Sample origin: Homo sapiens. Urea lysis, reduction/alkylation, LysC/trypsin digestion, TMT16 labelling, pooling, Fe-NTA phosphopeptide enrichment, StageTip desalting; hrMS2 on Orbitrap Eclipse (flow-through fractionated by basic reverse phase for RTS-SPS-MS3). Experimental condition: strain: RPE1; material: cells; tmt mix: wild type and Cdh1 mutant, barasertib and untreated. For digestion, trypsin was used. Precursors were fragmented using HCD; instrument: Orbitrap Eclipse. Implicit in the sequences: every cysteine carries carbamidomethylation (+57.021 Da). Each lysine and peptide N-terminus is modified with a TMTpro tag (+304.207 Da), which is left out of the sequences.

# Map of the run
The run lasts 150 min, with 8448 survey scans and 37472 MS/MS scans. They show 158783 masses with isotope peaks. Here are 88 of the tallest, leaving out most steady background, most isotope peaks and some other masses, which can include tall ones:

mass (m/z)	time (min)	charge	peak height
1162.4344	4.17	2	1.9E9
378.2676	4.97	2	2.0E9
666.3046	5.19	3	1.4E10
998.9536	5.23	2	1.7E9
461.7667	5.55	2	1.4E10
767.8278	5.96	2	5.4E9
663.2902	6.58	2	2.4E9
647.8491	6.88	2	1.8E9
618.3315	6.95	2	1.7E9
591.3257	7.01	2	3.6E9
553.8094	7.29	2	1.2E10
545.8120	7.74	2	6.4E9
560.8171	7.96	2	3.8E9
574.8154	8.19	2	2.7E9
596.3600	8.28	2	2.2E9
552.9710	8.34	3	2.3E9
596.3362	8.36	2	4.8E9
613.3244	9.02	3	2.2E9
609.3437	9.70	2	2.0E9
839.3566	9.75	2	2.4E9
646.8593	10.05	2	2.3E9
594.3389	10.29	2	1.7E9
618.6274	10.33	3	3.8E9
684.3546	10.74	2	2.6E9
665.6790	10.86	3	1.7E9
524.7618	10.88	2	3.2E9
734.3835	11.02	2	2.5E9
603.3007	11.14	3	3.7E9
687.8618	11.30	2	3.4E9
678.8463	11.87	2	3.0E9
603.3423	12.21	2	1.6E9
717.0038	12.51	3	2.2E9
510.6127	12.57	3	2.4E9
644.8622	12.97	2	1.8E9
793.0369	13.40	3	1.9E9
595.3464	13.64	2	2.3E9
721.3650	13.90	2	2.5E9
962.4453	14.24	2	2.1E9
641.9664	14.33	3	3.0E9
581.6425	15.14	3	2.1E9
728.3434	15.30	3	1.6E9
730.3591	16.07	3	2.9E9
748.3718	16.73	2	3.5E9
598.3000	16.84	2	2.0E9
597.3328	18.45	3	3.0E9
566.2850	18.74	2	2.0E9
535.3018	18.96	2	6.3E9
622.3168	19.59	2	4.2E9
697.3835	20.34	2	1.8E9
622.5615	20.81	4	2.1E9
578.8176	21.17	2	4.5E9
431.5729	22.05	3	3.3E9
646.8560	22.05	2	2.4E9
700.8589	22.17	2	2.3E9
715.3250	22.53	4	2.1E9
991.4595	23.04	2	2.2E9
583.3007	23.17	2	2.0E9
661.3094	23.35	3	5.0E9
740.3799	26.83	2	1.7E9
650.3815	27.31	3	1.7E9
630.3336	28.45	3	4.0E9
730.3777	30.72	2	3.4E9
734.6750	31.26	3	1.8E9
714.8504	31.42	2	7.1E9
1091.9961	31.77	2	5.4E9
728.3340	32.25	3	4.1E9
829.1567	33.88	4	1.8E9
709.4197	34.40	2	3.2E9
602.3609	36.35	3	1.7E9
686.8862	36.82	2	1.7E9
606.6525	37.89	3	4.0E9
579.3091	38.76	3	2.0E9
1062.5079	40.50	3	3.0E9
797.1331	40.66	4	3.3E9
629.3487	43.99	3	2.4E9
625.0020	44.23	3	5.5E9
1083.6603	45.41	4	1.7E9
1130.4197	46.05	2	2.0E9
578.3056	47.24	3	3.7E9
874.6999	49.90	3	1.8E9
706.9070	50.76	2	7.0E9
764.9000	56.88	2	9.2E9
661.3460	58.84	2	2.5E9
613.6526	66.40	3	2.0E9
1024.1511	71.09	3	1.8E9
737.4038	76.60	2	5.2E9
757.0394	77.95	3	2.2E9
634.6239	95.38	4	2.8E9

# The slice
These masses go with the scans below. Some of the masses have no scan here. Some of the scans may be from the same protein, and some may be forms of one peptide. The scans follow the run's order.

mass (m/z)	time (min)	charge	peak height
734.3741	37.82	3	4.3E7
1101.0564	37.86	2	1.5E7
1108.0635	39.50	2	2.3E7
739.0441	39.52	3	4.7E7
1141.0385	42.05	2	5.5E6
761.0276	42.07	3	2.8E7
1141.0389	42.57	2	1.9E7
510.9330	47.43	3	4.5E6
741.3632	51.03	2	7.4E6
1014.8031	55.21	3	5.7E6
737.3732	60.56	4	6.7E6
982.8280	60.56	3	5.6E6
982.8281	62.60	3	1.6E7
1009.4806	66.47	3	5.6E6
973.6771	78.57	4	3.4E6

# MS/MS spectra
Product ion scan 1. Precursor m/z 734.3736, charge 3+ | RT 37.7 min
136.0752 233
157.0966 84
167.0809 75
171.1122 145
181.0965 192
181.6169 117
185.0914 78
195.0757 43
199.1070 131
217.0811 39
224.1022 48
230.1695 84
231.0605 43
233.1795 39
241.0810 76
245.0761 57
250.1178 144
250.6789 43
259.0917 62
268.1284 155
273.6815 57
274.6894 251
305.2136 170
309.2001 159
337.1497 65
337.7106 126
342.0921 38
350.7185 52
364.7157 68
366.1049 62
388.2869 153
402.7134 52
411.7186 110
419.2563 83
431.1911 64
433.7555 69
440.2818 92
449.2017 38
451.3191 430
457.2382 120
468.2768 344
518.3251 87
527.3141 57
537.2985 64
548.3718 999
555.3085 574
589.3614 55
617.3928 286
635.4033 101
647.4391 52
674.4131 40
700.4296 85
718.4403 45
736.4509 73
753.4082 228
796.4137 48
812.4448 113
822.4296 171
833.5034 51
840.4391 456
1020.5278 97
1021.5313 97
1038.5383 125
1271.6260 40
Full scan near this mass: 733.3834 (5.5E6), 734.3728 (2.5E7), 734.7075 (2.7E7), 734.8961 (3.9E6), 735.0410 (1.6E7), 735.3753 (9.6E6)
Fragment annotation: [(136.0752, "Imm-Y"), (157.0966, "internal SP-CO"), (167.0809, "internal SP-H2O"), (171.1122, "internal PT-CO"), (181.0965, "internal PT-H2O"), (185.0914, "internal SP"), (199.1070, "internal PT"), (274.6894, "y2²⁺"), (305.2136, "whole tag"), (309.2001, "y3-H2O²⁺"), (366.1049, "internal S(ph)PT"), (440.2818, "a1"), (449.2017, "internal SPTY"), (451.3191, "y1"), (468.2768, "b1"), (527.3141, "a2"), (537.2985, "b2-H2O"), (548.3718, "y2"), (555.3085, "b2"), (617.3928, "y3-H2O"), (635.4033, "y3"), (718.4403, "y4-H2O"), (736.4509, "y4"), (753.4082, "b4"), (812.4448, "a5"), (822.4296, "b5-H2O"), (833.5034, "y5"), (840.4391, "b5"), (1020.5278, "b7-H2O"), (1021.5313, "b7-H2O 13C"), (1038.5383, "b7")]
Likeliest peptide: YSPTSPTYS(ph)PTSPK
Confidence: 0.95
From: DNA-directed RNA polymerase II subunit RPB1 (POLR2A, P24928)

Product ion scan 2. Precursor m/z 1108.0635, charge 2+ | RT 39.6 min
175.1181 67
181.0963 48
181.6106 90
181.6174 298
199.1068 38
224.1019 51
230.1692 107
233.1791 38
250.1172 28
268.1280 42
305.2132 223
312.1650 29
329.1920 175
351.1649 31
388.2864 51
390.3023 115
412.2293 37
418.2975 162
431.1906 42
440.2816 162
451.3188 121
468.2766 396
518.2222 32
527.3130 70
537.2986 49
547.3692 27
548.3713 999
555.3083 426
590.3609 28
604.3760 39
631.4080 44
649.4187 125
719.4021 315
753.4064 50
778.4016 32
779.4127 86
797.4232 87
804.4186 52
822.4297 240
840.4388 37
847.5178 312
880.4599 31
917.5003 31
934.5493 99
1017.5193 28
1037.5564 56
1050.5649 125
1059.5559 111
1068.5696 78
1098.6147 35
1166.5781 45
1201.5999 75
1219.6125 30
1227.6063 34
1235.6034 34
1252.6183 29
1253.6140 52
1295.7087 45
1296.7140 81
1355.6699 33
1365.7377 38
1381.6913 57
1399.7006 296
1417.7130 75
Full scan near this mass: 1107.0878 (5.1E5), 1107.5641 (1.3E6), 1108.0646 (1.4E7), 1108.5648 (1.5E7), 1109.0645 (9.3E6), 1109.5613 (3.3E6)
Fragment annotation: [(181.0963, "internal PT-H2O"), (199.1068, "internal PT"), (305.2132, "whole tag"), (440.2816, "a1"), (451.3188, "y1"), (468.2766, "b1"), (527.3130, "a2"), (537.2986, "b2-H2O"), (548.3713, "y2"), (555.3083, "b2"), (631.4080, "y3-H2O"), (649.4187, "y3"), (753.4064, "b4"), (822.4297, "b5-H3PO4"), (847.5178, "y5"), (934.5493, "y6"), (1295.7087, "y9")]
Likeliest peptide: YSPTS(ph)PTYSPTTPK
Confidence: 0.85
Alternatives: YSPTSPTYS(ph)PTTPK (0.05)
From: DNA-directed RNA polymerase II subunit RPB1 (POLR2A, P24928)

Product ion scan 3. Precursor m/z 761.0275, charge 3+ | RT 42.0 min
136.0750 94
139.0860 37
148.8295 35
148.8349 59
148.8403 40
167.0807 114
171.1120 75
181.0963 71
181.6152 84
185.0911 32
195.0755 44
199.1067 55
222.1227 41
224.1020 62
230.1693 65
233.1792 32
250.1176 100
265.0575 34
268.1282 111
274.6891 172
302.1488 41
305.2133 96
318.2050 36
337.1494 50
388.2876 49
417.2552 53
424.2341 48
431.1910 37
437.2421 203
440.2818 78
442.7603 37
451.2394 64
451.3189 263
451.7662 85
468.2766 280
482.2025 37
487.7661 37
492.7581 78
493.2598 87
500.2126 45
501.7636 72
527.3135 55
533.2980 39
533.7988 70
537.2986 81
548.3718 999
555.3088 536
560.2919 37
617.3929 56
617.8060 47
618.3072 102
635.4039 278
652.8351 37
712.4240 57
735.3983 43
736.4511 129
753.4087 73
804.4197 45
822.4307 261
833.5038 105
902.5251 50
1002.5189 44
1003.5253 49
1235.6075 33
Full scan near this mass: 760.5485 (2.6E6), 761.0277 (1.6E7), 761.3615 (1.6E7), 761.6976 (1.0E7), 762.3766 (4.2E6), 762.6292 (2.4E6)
Relative to scan 1, the neutral mass is about 79.96 Da heavier. Recurring here: scan 1's b2, b4, y1, y2, y2²⁺, y3, y4 and y5.
Fragment annotation: [(136.0750, "Imm-Y"), (167.0807, "internal SP-H2O"), (171.1120, "internal PT-CO"), (181.0963, "internal PT-H2O"), (185.0911, "internal SP"), (199.1067, "internal PT"), (265.0575, "internal S(ph)P"), (274.6891, "y2²⁺"), (305.2133, "whole tag"), (318.2050, "y3²⁺"), (417.2552, "y5²⁺"), (440.2818, "a1"), (451.3189, "y1"), (451.7662, "y6-H3PO4²⁺"), (468.2766, "b1"), (527.3135, "a2"), (533.2980, "y7-H3PO4²⁺"), (537.2986, "b2-H2O"), (548.3718, "y2"), (555.3088, "b2"), (617.3929, "y3-H2O"), (635.4039, "y3"), (735.3983, "b4-H2O"), (736.4511, "y4"), (753.4087, "b4"), (822.4307, "b5-H3PO4"), (833.5038, "y5"), (902.5251, "y6-H3PO4")]
Likeliest peptide: YSPTS(ph)PTYS(ph)PTSPK
Confidence: 0.90
Alternatives: YSPTSPT(ph)YS(ph)PTSPK (0.05)
From: DNA-directed RNA polymerase II subunit RPB1 (POLR2A, P24928)

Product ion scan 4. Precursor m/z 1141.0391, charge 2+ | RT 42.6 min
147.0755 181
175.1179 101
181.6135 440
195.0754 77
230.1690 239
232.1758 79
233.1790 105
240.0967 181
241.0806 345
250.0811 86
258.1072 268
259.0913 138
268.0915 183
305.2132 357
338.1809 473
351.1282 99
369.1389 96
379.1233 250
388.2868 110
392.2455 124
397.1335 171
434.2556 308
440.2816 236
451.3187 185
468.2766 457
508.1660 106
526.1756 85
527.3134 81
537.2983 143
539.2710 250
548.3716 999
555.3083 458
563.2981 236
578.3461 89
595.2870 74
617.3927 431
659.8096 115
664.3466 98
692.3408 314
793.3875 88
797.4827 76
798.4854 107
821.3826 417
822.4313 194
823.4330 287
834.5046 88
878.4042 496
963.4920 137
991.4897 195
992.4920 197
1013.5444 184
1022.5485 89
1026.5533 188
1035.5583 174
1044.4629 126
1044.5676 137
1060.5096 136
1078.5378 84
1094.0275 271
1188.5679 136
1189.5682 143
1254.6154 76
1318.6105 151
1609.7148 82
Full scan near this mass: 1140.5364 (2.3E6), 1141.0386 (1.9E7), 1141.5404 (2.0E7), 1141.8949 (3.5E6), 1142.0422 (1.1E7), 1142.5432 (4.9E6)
Fragment annotation: [(305.2132, "whole tag"), (440.2816, "a1"), (451.3187, "y1"), (468.2766, "b1"), (527.3134, "a2"), (537.2983, "b2-H2O"), (548.3716, "y2"), (555.3083, "b2"), (617.3927, "y3-H3PO4"), (822.4313, "b5-H3PO4")]
Likeliest peptide: YSPTS(ph)PTYSPTS(ph)PK
Confidence: 0.40
Alternatives: YSPTSPTYS(ph)PTS(ph)PK (0.25); YSPT(ph)SPTYSPTS(ph)PK (0.10); YSPTSPTYSPT(ph)S(ph)PK (0.05)
From: DNA-directed RNA polymerase II subunit RPB1 (POLR2A, P24928), if the peptide is right

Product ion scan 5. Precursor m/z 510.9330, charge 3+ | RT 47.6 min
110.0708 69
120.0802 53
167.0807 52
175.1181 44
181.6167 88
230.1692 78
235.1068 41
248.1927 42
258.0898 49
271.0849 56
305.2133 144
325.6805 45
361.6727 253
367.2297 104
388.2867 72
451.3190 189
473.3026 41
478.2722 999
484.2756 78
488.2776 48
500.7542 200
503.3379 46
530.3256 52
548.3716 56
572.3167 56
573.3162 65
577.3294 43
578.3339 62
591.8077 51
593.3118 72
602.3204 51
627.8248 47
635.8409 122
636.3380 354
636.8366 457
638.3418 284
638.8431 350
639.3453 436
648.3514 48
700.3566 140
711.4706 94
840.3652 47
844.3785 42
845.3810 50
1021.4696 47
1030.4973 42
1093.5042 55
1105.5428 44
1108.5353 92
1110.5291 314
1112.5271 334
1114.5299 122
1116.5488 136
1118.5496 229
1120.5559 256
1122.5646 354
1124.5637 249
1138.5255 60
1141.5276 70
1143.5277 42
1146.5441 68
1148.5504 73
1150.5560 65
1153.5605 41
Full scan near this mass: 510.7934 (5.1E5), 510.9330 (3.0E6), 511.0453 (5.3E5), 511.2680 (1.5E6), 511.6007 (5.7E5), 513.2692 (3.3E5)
Fragment annotation: none
Likeliest peptide: unassigned

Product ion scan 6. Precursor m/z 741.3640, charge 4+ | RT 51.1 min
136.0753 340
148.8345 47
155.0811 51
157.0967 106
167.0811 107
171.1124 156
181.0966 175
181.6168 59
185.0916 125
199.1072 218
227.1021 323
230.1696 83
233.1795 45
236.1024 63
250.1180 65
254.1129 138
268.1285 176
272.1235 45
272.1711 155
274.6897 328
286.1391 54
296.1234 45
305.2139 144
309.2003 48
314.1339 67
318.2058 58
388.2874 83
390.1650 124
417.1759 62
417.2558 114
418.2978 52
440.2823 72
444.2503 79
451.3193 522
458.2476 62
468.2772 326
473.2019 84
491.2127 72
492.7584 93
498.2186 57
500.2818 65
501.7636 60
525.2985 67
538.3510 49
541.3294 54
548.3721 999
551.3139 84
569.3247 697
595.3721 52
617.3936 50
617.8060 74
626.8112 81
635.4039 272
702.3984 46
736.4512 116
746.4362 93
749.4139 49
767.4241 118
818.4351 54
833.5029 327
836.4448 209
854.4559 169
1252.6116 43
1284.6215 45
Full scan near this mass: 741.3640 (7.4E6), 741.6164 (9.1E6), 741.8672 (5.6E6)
Fragment annotation: [(136.0753, "Imm-Y"), (157.0967, "internal SP-CO"), (167.0811, "internal SP-H2O"), (171.1124, "internal TP-CO"), (181.0966, "internal TP-H2O"), (185.0916, "internal SP"), (199.1072, "internal TP"), (227.1021, "internal PE"), (254.1129, "internal SPS-H2O"), (268.1285, "internal PTS-H2O"), (272.1235, "internal SPS"), (274.6897, "y2²⁺"), (286.1391, "internal PTS"), (296.1234, "internal SPE-H2O"), (305.2139, "whole tag"), (309.2003, "y3-H2O²⁺"), (314.1339, "internal SPE"), (318.2058, "y3²⁺"), (390.1650, "internal PEY"), (417.2558, "y5²⁺"), (440.2823, "a1"), (451.3193, "y1"), (468.2772, "b1"), (491.2127, "internal PEYT"), (498.2186, "internal PSSPE"), (541.3294, "a2"), (548.3721, "y2"), (551.3139, "b2-H2O"), (569.3247, "b2"), (617.3936, "y3-H2O"), (635.4039, "y3"), (736.4512, "y4"), (749.4139, "b4-H2O"), (767.4241, "b4"), (833.5029, "y5"), (836.4448, "b5-H2O"), (854.4559, "b5")]
Likeliest peptide: YTPTSPSYS(ph)PSSPEYTPTSPK
Confidence: 0.30
Alternatives: YTPTSPSYSPSS(ph)PEYTPTSPK (0.25); YTPTSPSYSPSSPEYT(ph)PTSPK (0.15); YTPTSPS(ph)YSPSSPEYTPTSPK (0.10)
From: DNA-directed RNA polymerase II subunit RPB1 (POLR2A, P24928), if the peptide is right

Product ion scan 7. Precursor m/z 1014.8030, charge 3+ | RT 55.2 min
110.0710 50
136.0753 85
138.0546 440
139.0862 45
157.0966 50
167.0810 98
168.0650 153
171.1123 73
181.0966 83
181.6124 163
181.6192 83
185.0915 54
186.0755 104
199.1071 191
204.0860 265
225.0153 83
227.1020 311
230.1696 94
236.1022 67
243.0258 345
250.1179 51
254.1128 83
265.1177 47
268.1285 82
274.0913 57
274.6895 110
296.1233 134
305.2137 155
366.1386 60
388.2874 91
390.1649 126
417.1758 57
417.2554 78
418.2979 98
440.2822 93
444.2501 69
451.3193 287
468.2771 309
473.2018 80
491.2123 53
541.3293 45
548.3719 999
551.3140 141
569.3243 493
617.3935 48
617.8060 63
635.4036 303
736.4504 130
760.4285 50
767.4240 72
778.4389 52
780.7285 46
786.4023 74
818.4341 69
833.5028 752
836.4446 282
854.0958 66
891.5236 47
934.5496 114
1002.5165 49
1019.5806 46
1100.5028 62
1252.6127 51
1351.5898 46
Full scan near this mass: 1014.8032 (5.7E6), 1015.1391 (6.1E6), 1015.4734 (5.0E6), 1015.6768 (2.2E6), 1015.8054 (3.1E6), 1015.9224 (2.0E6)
Fragment annotation: [(136.0753, "Imm-Y"), (157.0966, "internal PS-CO"), (167.0810, "internal PS-H2O"), (171.1123, "internal TP-CO"), (181.0966, "internal TP-H2O"), (185.0915, "internal PS"), (199.1071, "internal TP"), (227.1020, "internal PE"), (265.1177, "internal YT"), (274.6895, "y2²⁺"), (305.2137, "whole tag"), (390.1649, "internal PEY"), (417.2554, "y5²⁺"), (440.2822, "a1"), (451.3193, "y1"), (468.2771, "b1"), (491.2123, "internal PEYT"), (541.3293, "a2"), (548.3719, "y2"), (551.3140, "b2-H2O"), (569.3243, "b2"), (617.3935, "y3-H2O"), (635.4036, "y3"), (736.4504, "y4"), (767.4240, "b4"), (833.5028, "y5"), (836.4446, "b5-H3PO4"), (934.5496, "y6"), (1100.5028, "b7-H2O")]
Likeliest peptide: YTPTS(ph)PSYS(ph)PSSPEYTPTSPK
Confidence: 0.35
Alternatives: YTPTS(ph)PSYSPSS(ph)PEYTPTSPK (0.25); YTPTS(ph)PS(ph)YSPSSPEYTPTSPK (0.15); YTPTS(ph)PSYSPS(ph)SPEYTPTSPK (0.05)
From: DNA-directed RNA polymerase II subunit RPB1 (POLR2A, P24928)

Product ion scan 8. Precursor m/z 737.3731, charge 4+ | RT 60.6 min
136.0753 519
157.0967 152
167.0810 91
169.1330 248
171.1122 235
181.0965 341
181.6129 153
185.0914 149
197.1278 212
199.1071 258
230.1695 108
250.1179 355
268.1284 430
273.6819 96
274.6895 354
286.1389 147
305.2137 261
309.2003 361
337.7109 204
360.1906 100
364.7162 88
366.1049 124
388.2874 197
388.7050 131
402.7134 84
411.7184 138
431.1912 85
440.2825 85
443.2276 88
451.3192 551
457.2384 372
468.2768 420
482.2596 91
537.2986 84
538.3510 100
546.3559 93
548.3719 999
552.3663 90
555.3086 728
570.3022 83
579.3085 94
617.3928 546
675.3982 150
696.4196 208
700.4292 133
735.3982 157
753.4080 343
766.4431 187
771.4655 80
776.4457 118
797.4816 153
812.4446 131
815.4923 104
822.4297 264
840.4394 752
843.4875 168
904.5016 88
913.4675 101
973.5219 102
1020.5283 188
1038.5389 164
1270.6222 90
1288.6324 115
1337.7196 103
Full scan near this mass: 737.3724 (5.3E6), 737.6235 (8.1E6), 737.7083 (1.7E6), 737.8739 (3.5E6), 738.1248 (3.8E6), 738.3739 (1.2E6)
Fragment annotation: [(136.0753, "Imm-Y"), (157.0967, "internal SP-CO"), (167.0810, "internal SP-H2O"), (169.1330, "internal PV-CO"), (171.1122, "internal PT-CO"), (181.0965, "internal PT-H2O"), (185.0914, "internal SP"), (197.1278, "internal PV"), (199.1071, "internal PT"), (268.1284, "internal SPT-H2O"), (274.6895, "y2²⁺"), (286.1389, "internal SPT"), (305.2137, "whole tag"), (309.2003, "y3-H3PO4²⁺"), (360.1906, "internal PVY"), (366.1049, "internal PTS(ph)"), (440.2825, "a1"), (451.3192, "y1"), (457.2384, "y5²⁺"), (468.2768, "b1"), (482.2596, "internal PTSPV"), (537.2986, "b2-H2O"), (548.3719, "y2"), (555.3086, "b2"), (617.3928, "y3-H3PO4"), (735.3982, "b4-H2O"), (753.4080, "b4"), (812.4446, "a5"), (815.4923, "y5-H3PO4"), (822.4297, "b5-H2O"), (840.4394, "b5"), (913.4675, "y5"), (1020.5283, "b7-H2O"), (1038.5389, "b7"), (1270.6222, "b9-H2O"), (1288.6324, "b9")]
Likeliest peptide: YSPTSPTYSPTSPVYTPTS(ph)PK
Confidence: 0.99
From: DNA-directed RNA polymerase II subunit RPB1 (POLR2A, P24928)

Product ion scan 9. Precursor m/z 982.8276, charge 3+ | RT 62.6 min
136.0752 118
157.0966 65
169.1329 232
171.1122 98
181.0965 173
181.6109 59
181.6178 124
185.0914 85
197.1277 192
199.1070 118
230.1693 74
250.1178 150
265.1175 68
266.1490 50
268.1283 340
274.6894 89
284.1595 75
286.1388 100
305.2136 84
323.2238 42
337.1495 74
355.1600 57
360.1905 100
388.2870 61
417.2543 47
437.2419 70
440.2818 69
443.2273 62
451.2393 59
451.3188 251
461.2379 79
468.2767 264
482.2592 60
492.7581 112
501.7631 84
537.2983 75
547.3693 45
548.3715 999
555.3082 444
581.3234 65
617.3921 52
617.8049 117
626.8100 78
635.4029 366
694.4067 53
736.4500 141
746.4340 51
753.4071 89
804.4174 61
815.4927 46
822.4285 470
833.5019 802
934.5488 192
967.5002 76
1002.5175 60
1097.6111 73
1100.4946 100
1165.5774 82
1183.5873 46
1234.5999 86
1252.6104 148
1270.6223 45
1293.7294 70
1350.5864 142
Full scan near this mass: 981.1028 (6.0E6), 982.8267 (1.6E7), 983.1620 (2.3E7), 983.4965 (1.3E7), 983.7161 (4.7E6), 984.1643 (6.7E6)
The same neutral mass as scan 8, in a different charge state, but 2 min later. A modification may sit on another residue here, which would move the fragments between the two sites. The peaks in common include scan 8's b1, b2, b4, y1, y2 and y2²⁺.
Fragment annotation: [(136.0752, "Imm-Y"), (157.0966, "internal SP-CO"), (169.1329, "internal PV-CO"), (171.1122, "internal PT-CO"), (181.0965, "internal PT-H2O"), (185.0914, "internal SP"), (197.1277, "internal PV"), (199.1070, "internal PT"), (265.1175, "internal TY"), (266.1490, "internal SPV-H2O"), (268.1283, "internal SPT-H2O"), (274.6894, "y2²⁺"), (284.1595, "internal SPV"), (286.1388, "internal SPT"), (305.2136, "whole tag"), (360.1905, "internal PVY"), (417.2543, "y5²⁺"), (440.2818, "a1"), (451.3188, "y1"), (461.2379, "internal PVYT"), (468.2767, "b1"), (482.2592, "internal PTSPV"), (537.2983, "b2-H2O"), (548.3715, "y2"), (555.3082, "b2"), (617.3921, "y3-H2O"), (635.4029, "y3"), (736.4500, "y4"), (753.4071, "b4"), (815.4927, "y5-H2O"), (822.4285, "b5-H3PO4"), (833.5019, "y5"), (934.5488, "y6"), (1097.6111, "y7"), (1100.4946, "b7-H2O"), (1183.5873, "b8-H3PO4"), (1270.6223, "b9-H3PO4"), (1293.7294, "y9"), (1350.5864, "b9-H2O")]
Likeliest peptide: YSPTS(ph)PTYSPTSPVYTPTSPK
Confidence: 0.98
From: DNA-directed RNA polymerase II subunit RPB1 (POLR2A, P24928)

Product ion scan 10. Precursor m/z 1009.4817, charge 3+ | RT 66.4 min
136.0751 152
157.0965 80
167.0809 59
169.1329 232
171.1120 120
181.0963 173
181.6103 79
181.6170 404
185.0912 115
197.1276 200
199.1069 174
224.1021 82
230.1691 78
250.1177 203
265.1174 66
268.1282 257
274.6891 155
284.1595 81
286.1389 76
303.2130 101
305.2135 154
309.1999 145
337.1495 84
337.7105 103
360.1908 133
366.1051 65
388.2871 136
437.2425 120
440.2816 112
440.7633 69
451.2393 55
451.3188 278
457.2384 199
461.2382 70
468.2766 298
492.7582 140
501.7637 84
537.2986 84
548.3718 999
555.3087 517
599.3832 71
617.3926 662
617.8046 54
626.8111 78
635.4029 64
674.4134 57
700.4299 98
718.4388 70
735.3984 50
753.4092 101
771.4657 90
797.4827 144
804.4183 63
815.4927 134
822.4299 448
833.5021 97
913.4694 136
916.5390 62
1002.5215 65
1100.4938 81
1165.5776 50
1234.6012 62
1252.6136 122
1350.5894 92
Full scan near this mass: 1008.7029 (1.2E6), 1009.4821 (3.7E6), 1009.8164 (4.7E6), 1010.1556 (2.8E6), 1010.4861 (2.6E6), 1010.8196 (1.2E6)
Compared with scan 8, this peptide measures about 79.96 Da heavier. Recurring here: that scan's b1, b2, b4, y1, y2, y2²⁺, y5 and y5²⁺.
Fragment annotation: [(136.0751, "Imm-Y"), (157.0965, "internal SP-CO"), (167.0809, "internal SP-H2O"), (169.1329, "internal PV-CO"), (171.1120, "internal PT-CO"), (181.0963, "internal PT-H2O"), (185.0912, "internal SP"), (197.1276, "internal PV"), (199.1069, "internal PT"), (265.1174, "internal TY"), (268.1282, "internal SPT-H2O"), (274.6891, "y2²⁺"), (284.1595, "internal SPV"), (286.1389, "internal SPT"), (305.2135, "whole tag"), (309.1999, "y3-H3PO4²⁺"), (360.1908, "internal PVY"), (366.1051, "internal PTS(ph)"), (440.2816, "a1"), (451.3188, "y1"), (457.2384, "y5²⁺"), (461.2382, "internal PVYT"), (468.2766, "b1"), (537.2986, "b2-H2O"), (548.3718, "y2"), (555.3087, "b2"), (617.3926, "y3-H3PO4"), (718.4388, "y4-H3PO4"), (735.3984, "b4-H2O"), (753.4092, "b4"), (815.4927, "y5-H3PO4"), (822.4299, "b5-H3PO4"), (913.4694, "y5"), (916.5390, "y6-H3PO4"), (1100.4938, "b7-H2O"), (1350.5894, "b9-H2O")]
Likeliest peptide: YSPTS(ph)PTYSPTSPVYTPTS(ph)PK
Confidence: 0.90
From: DNA-directed RNA polymerase II subunit RPB1 (POLR2A, P24928)

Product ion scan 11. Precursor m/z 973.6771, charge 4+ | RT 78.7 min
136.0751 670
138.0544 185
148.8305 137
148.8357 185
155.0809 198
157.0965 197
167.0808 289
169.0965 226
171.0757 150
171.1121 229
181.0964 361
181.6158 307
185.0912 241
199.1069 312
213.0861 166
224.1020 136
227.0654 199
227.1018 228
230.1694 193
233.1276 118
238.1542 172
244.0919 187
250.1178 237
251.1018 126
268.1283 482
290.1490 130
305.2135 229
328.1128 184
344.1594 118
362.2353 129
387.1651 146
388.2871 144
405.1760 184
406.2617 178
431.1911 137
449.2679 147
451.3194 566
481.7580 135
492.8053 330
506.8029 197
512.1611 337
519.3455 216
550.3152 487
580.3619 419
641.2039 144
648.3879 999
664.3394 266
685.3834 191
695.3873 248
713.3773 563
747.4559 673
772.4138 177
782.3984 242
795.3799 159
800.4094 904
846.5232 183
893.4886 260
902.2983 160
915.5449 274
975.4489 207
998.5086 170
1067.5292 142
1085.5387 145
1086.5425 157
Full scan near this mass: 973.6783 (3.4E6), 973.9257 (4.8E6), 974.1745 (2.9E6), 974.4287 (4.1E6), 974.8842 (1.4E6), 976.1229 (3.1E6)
Fragment annotation: [(136.0751, "Imm-Y"), (244.0919, "y2-H2O"), (305.2135, "whole tag"), (328.1128, "internal PDD"), (362.2353, "b1"), (405.1760, "internal SPGY"), (449.2679, "b2"), (550.3152, "b3"), (685.3834, "a4"), (713.3773, "b4"), (772.4138, "a5"), (782.3984, "b5-H2O"), (800.4094, "b5"), (902.2983, "y8-H3PO4"), (998.5086, "b7"), (1067.5292, "b8-H2O"), (1085.5387, "b8"), (1086.5425, "b8 13C")]
Likeliest peptide: GSTYSPTSPGYSPTSPTYSLTSPAISPDDS(ph)DEEN
Confidence: 0.20
Alternatives: GSTYSPTSPGYSPTSPTYSLTSPAIS(ph)PDDSDEEN (0.10); GSTYSPTSPGYS(ph)PTSPTYSLTSPAISPDDSDEEN (0.05); GSTYSPTSPGYSPTS(ph)PTYSLTSPAISPDDSDEEN (0.05)
From: DNA-directed RNA polymerase II subunit RPB1 (POLR2A, P24928), if the peptide is right

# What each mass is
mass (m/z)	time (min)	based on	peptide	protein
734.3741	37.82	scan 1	YSPTSPTYS(ph)PTSPK	POLR2A
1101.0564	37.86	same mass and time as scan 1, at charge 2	YSPTSPTYS(ph)PTSPK	POLR2A
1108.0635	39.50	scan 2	YSPTS(ph)PTYSPTTPK (site uncertain)	POLR2A
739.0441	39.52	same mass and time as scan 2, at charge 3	YSPTS(ph)PTYSPTTPK (site uncertain)	POLR2A
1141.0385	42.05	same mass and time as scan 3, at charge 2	YSPTS(ph)PTYS(ph)PTSPK (site uncertain)	POLR2A
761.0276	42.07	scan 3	YSPTS(ph)PTYS(ph)PTSPK (site uncertain)	POLR2A
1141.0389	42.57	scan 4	YSPTS(ph)PTYSPTS(ph)PK (only a guess)	POLR2A, if the peptide is right
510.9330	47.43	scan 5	unlabelled	-
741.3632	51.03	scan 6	YTPTSPSYS(ph)PSSPEYTPTSPK (only a guess)	POLR2A, if the peptide is right
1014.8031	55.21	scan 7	YTPTS(ph)PSYS(ph)PSSPEYTPTSPK (site uncertain)	POLR2A
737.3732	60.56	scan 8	YSPTSPTYSPTSPVYTPTS(ph)PK	POLR2A
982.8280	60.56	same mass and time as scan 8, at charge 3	YSPTSPTYSPTSPVYTPTS(ph)PK	POLR2A
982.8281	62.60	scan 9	YSPTS(ph)PTYSPTSPVYTPTSPK	POLR2A
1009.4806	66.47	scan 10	YSPTS(ph)PTYSPTSPVYTPTS(ph)PK	POLR2A
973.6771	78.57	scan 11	GSTYSPTSPGYSPTSPTYSLTSPAISPDDS(ph)DEEN (only a guess)	POLR2A, if the peptide is right

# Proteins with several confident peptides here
- Scans 1, 2, 3, 7, 8, 9 and 10: 4 peptides of DNA-directed RNA polymerase II subunit RPB1 (POLR2A, P24928). These scans cover residues 1839-1859 and 1874-1922 of its 1970 residues. Scans 4, 6 and 11 may belong here too.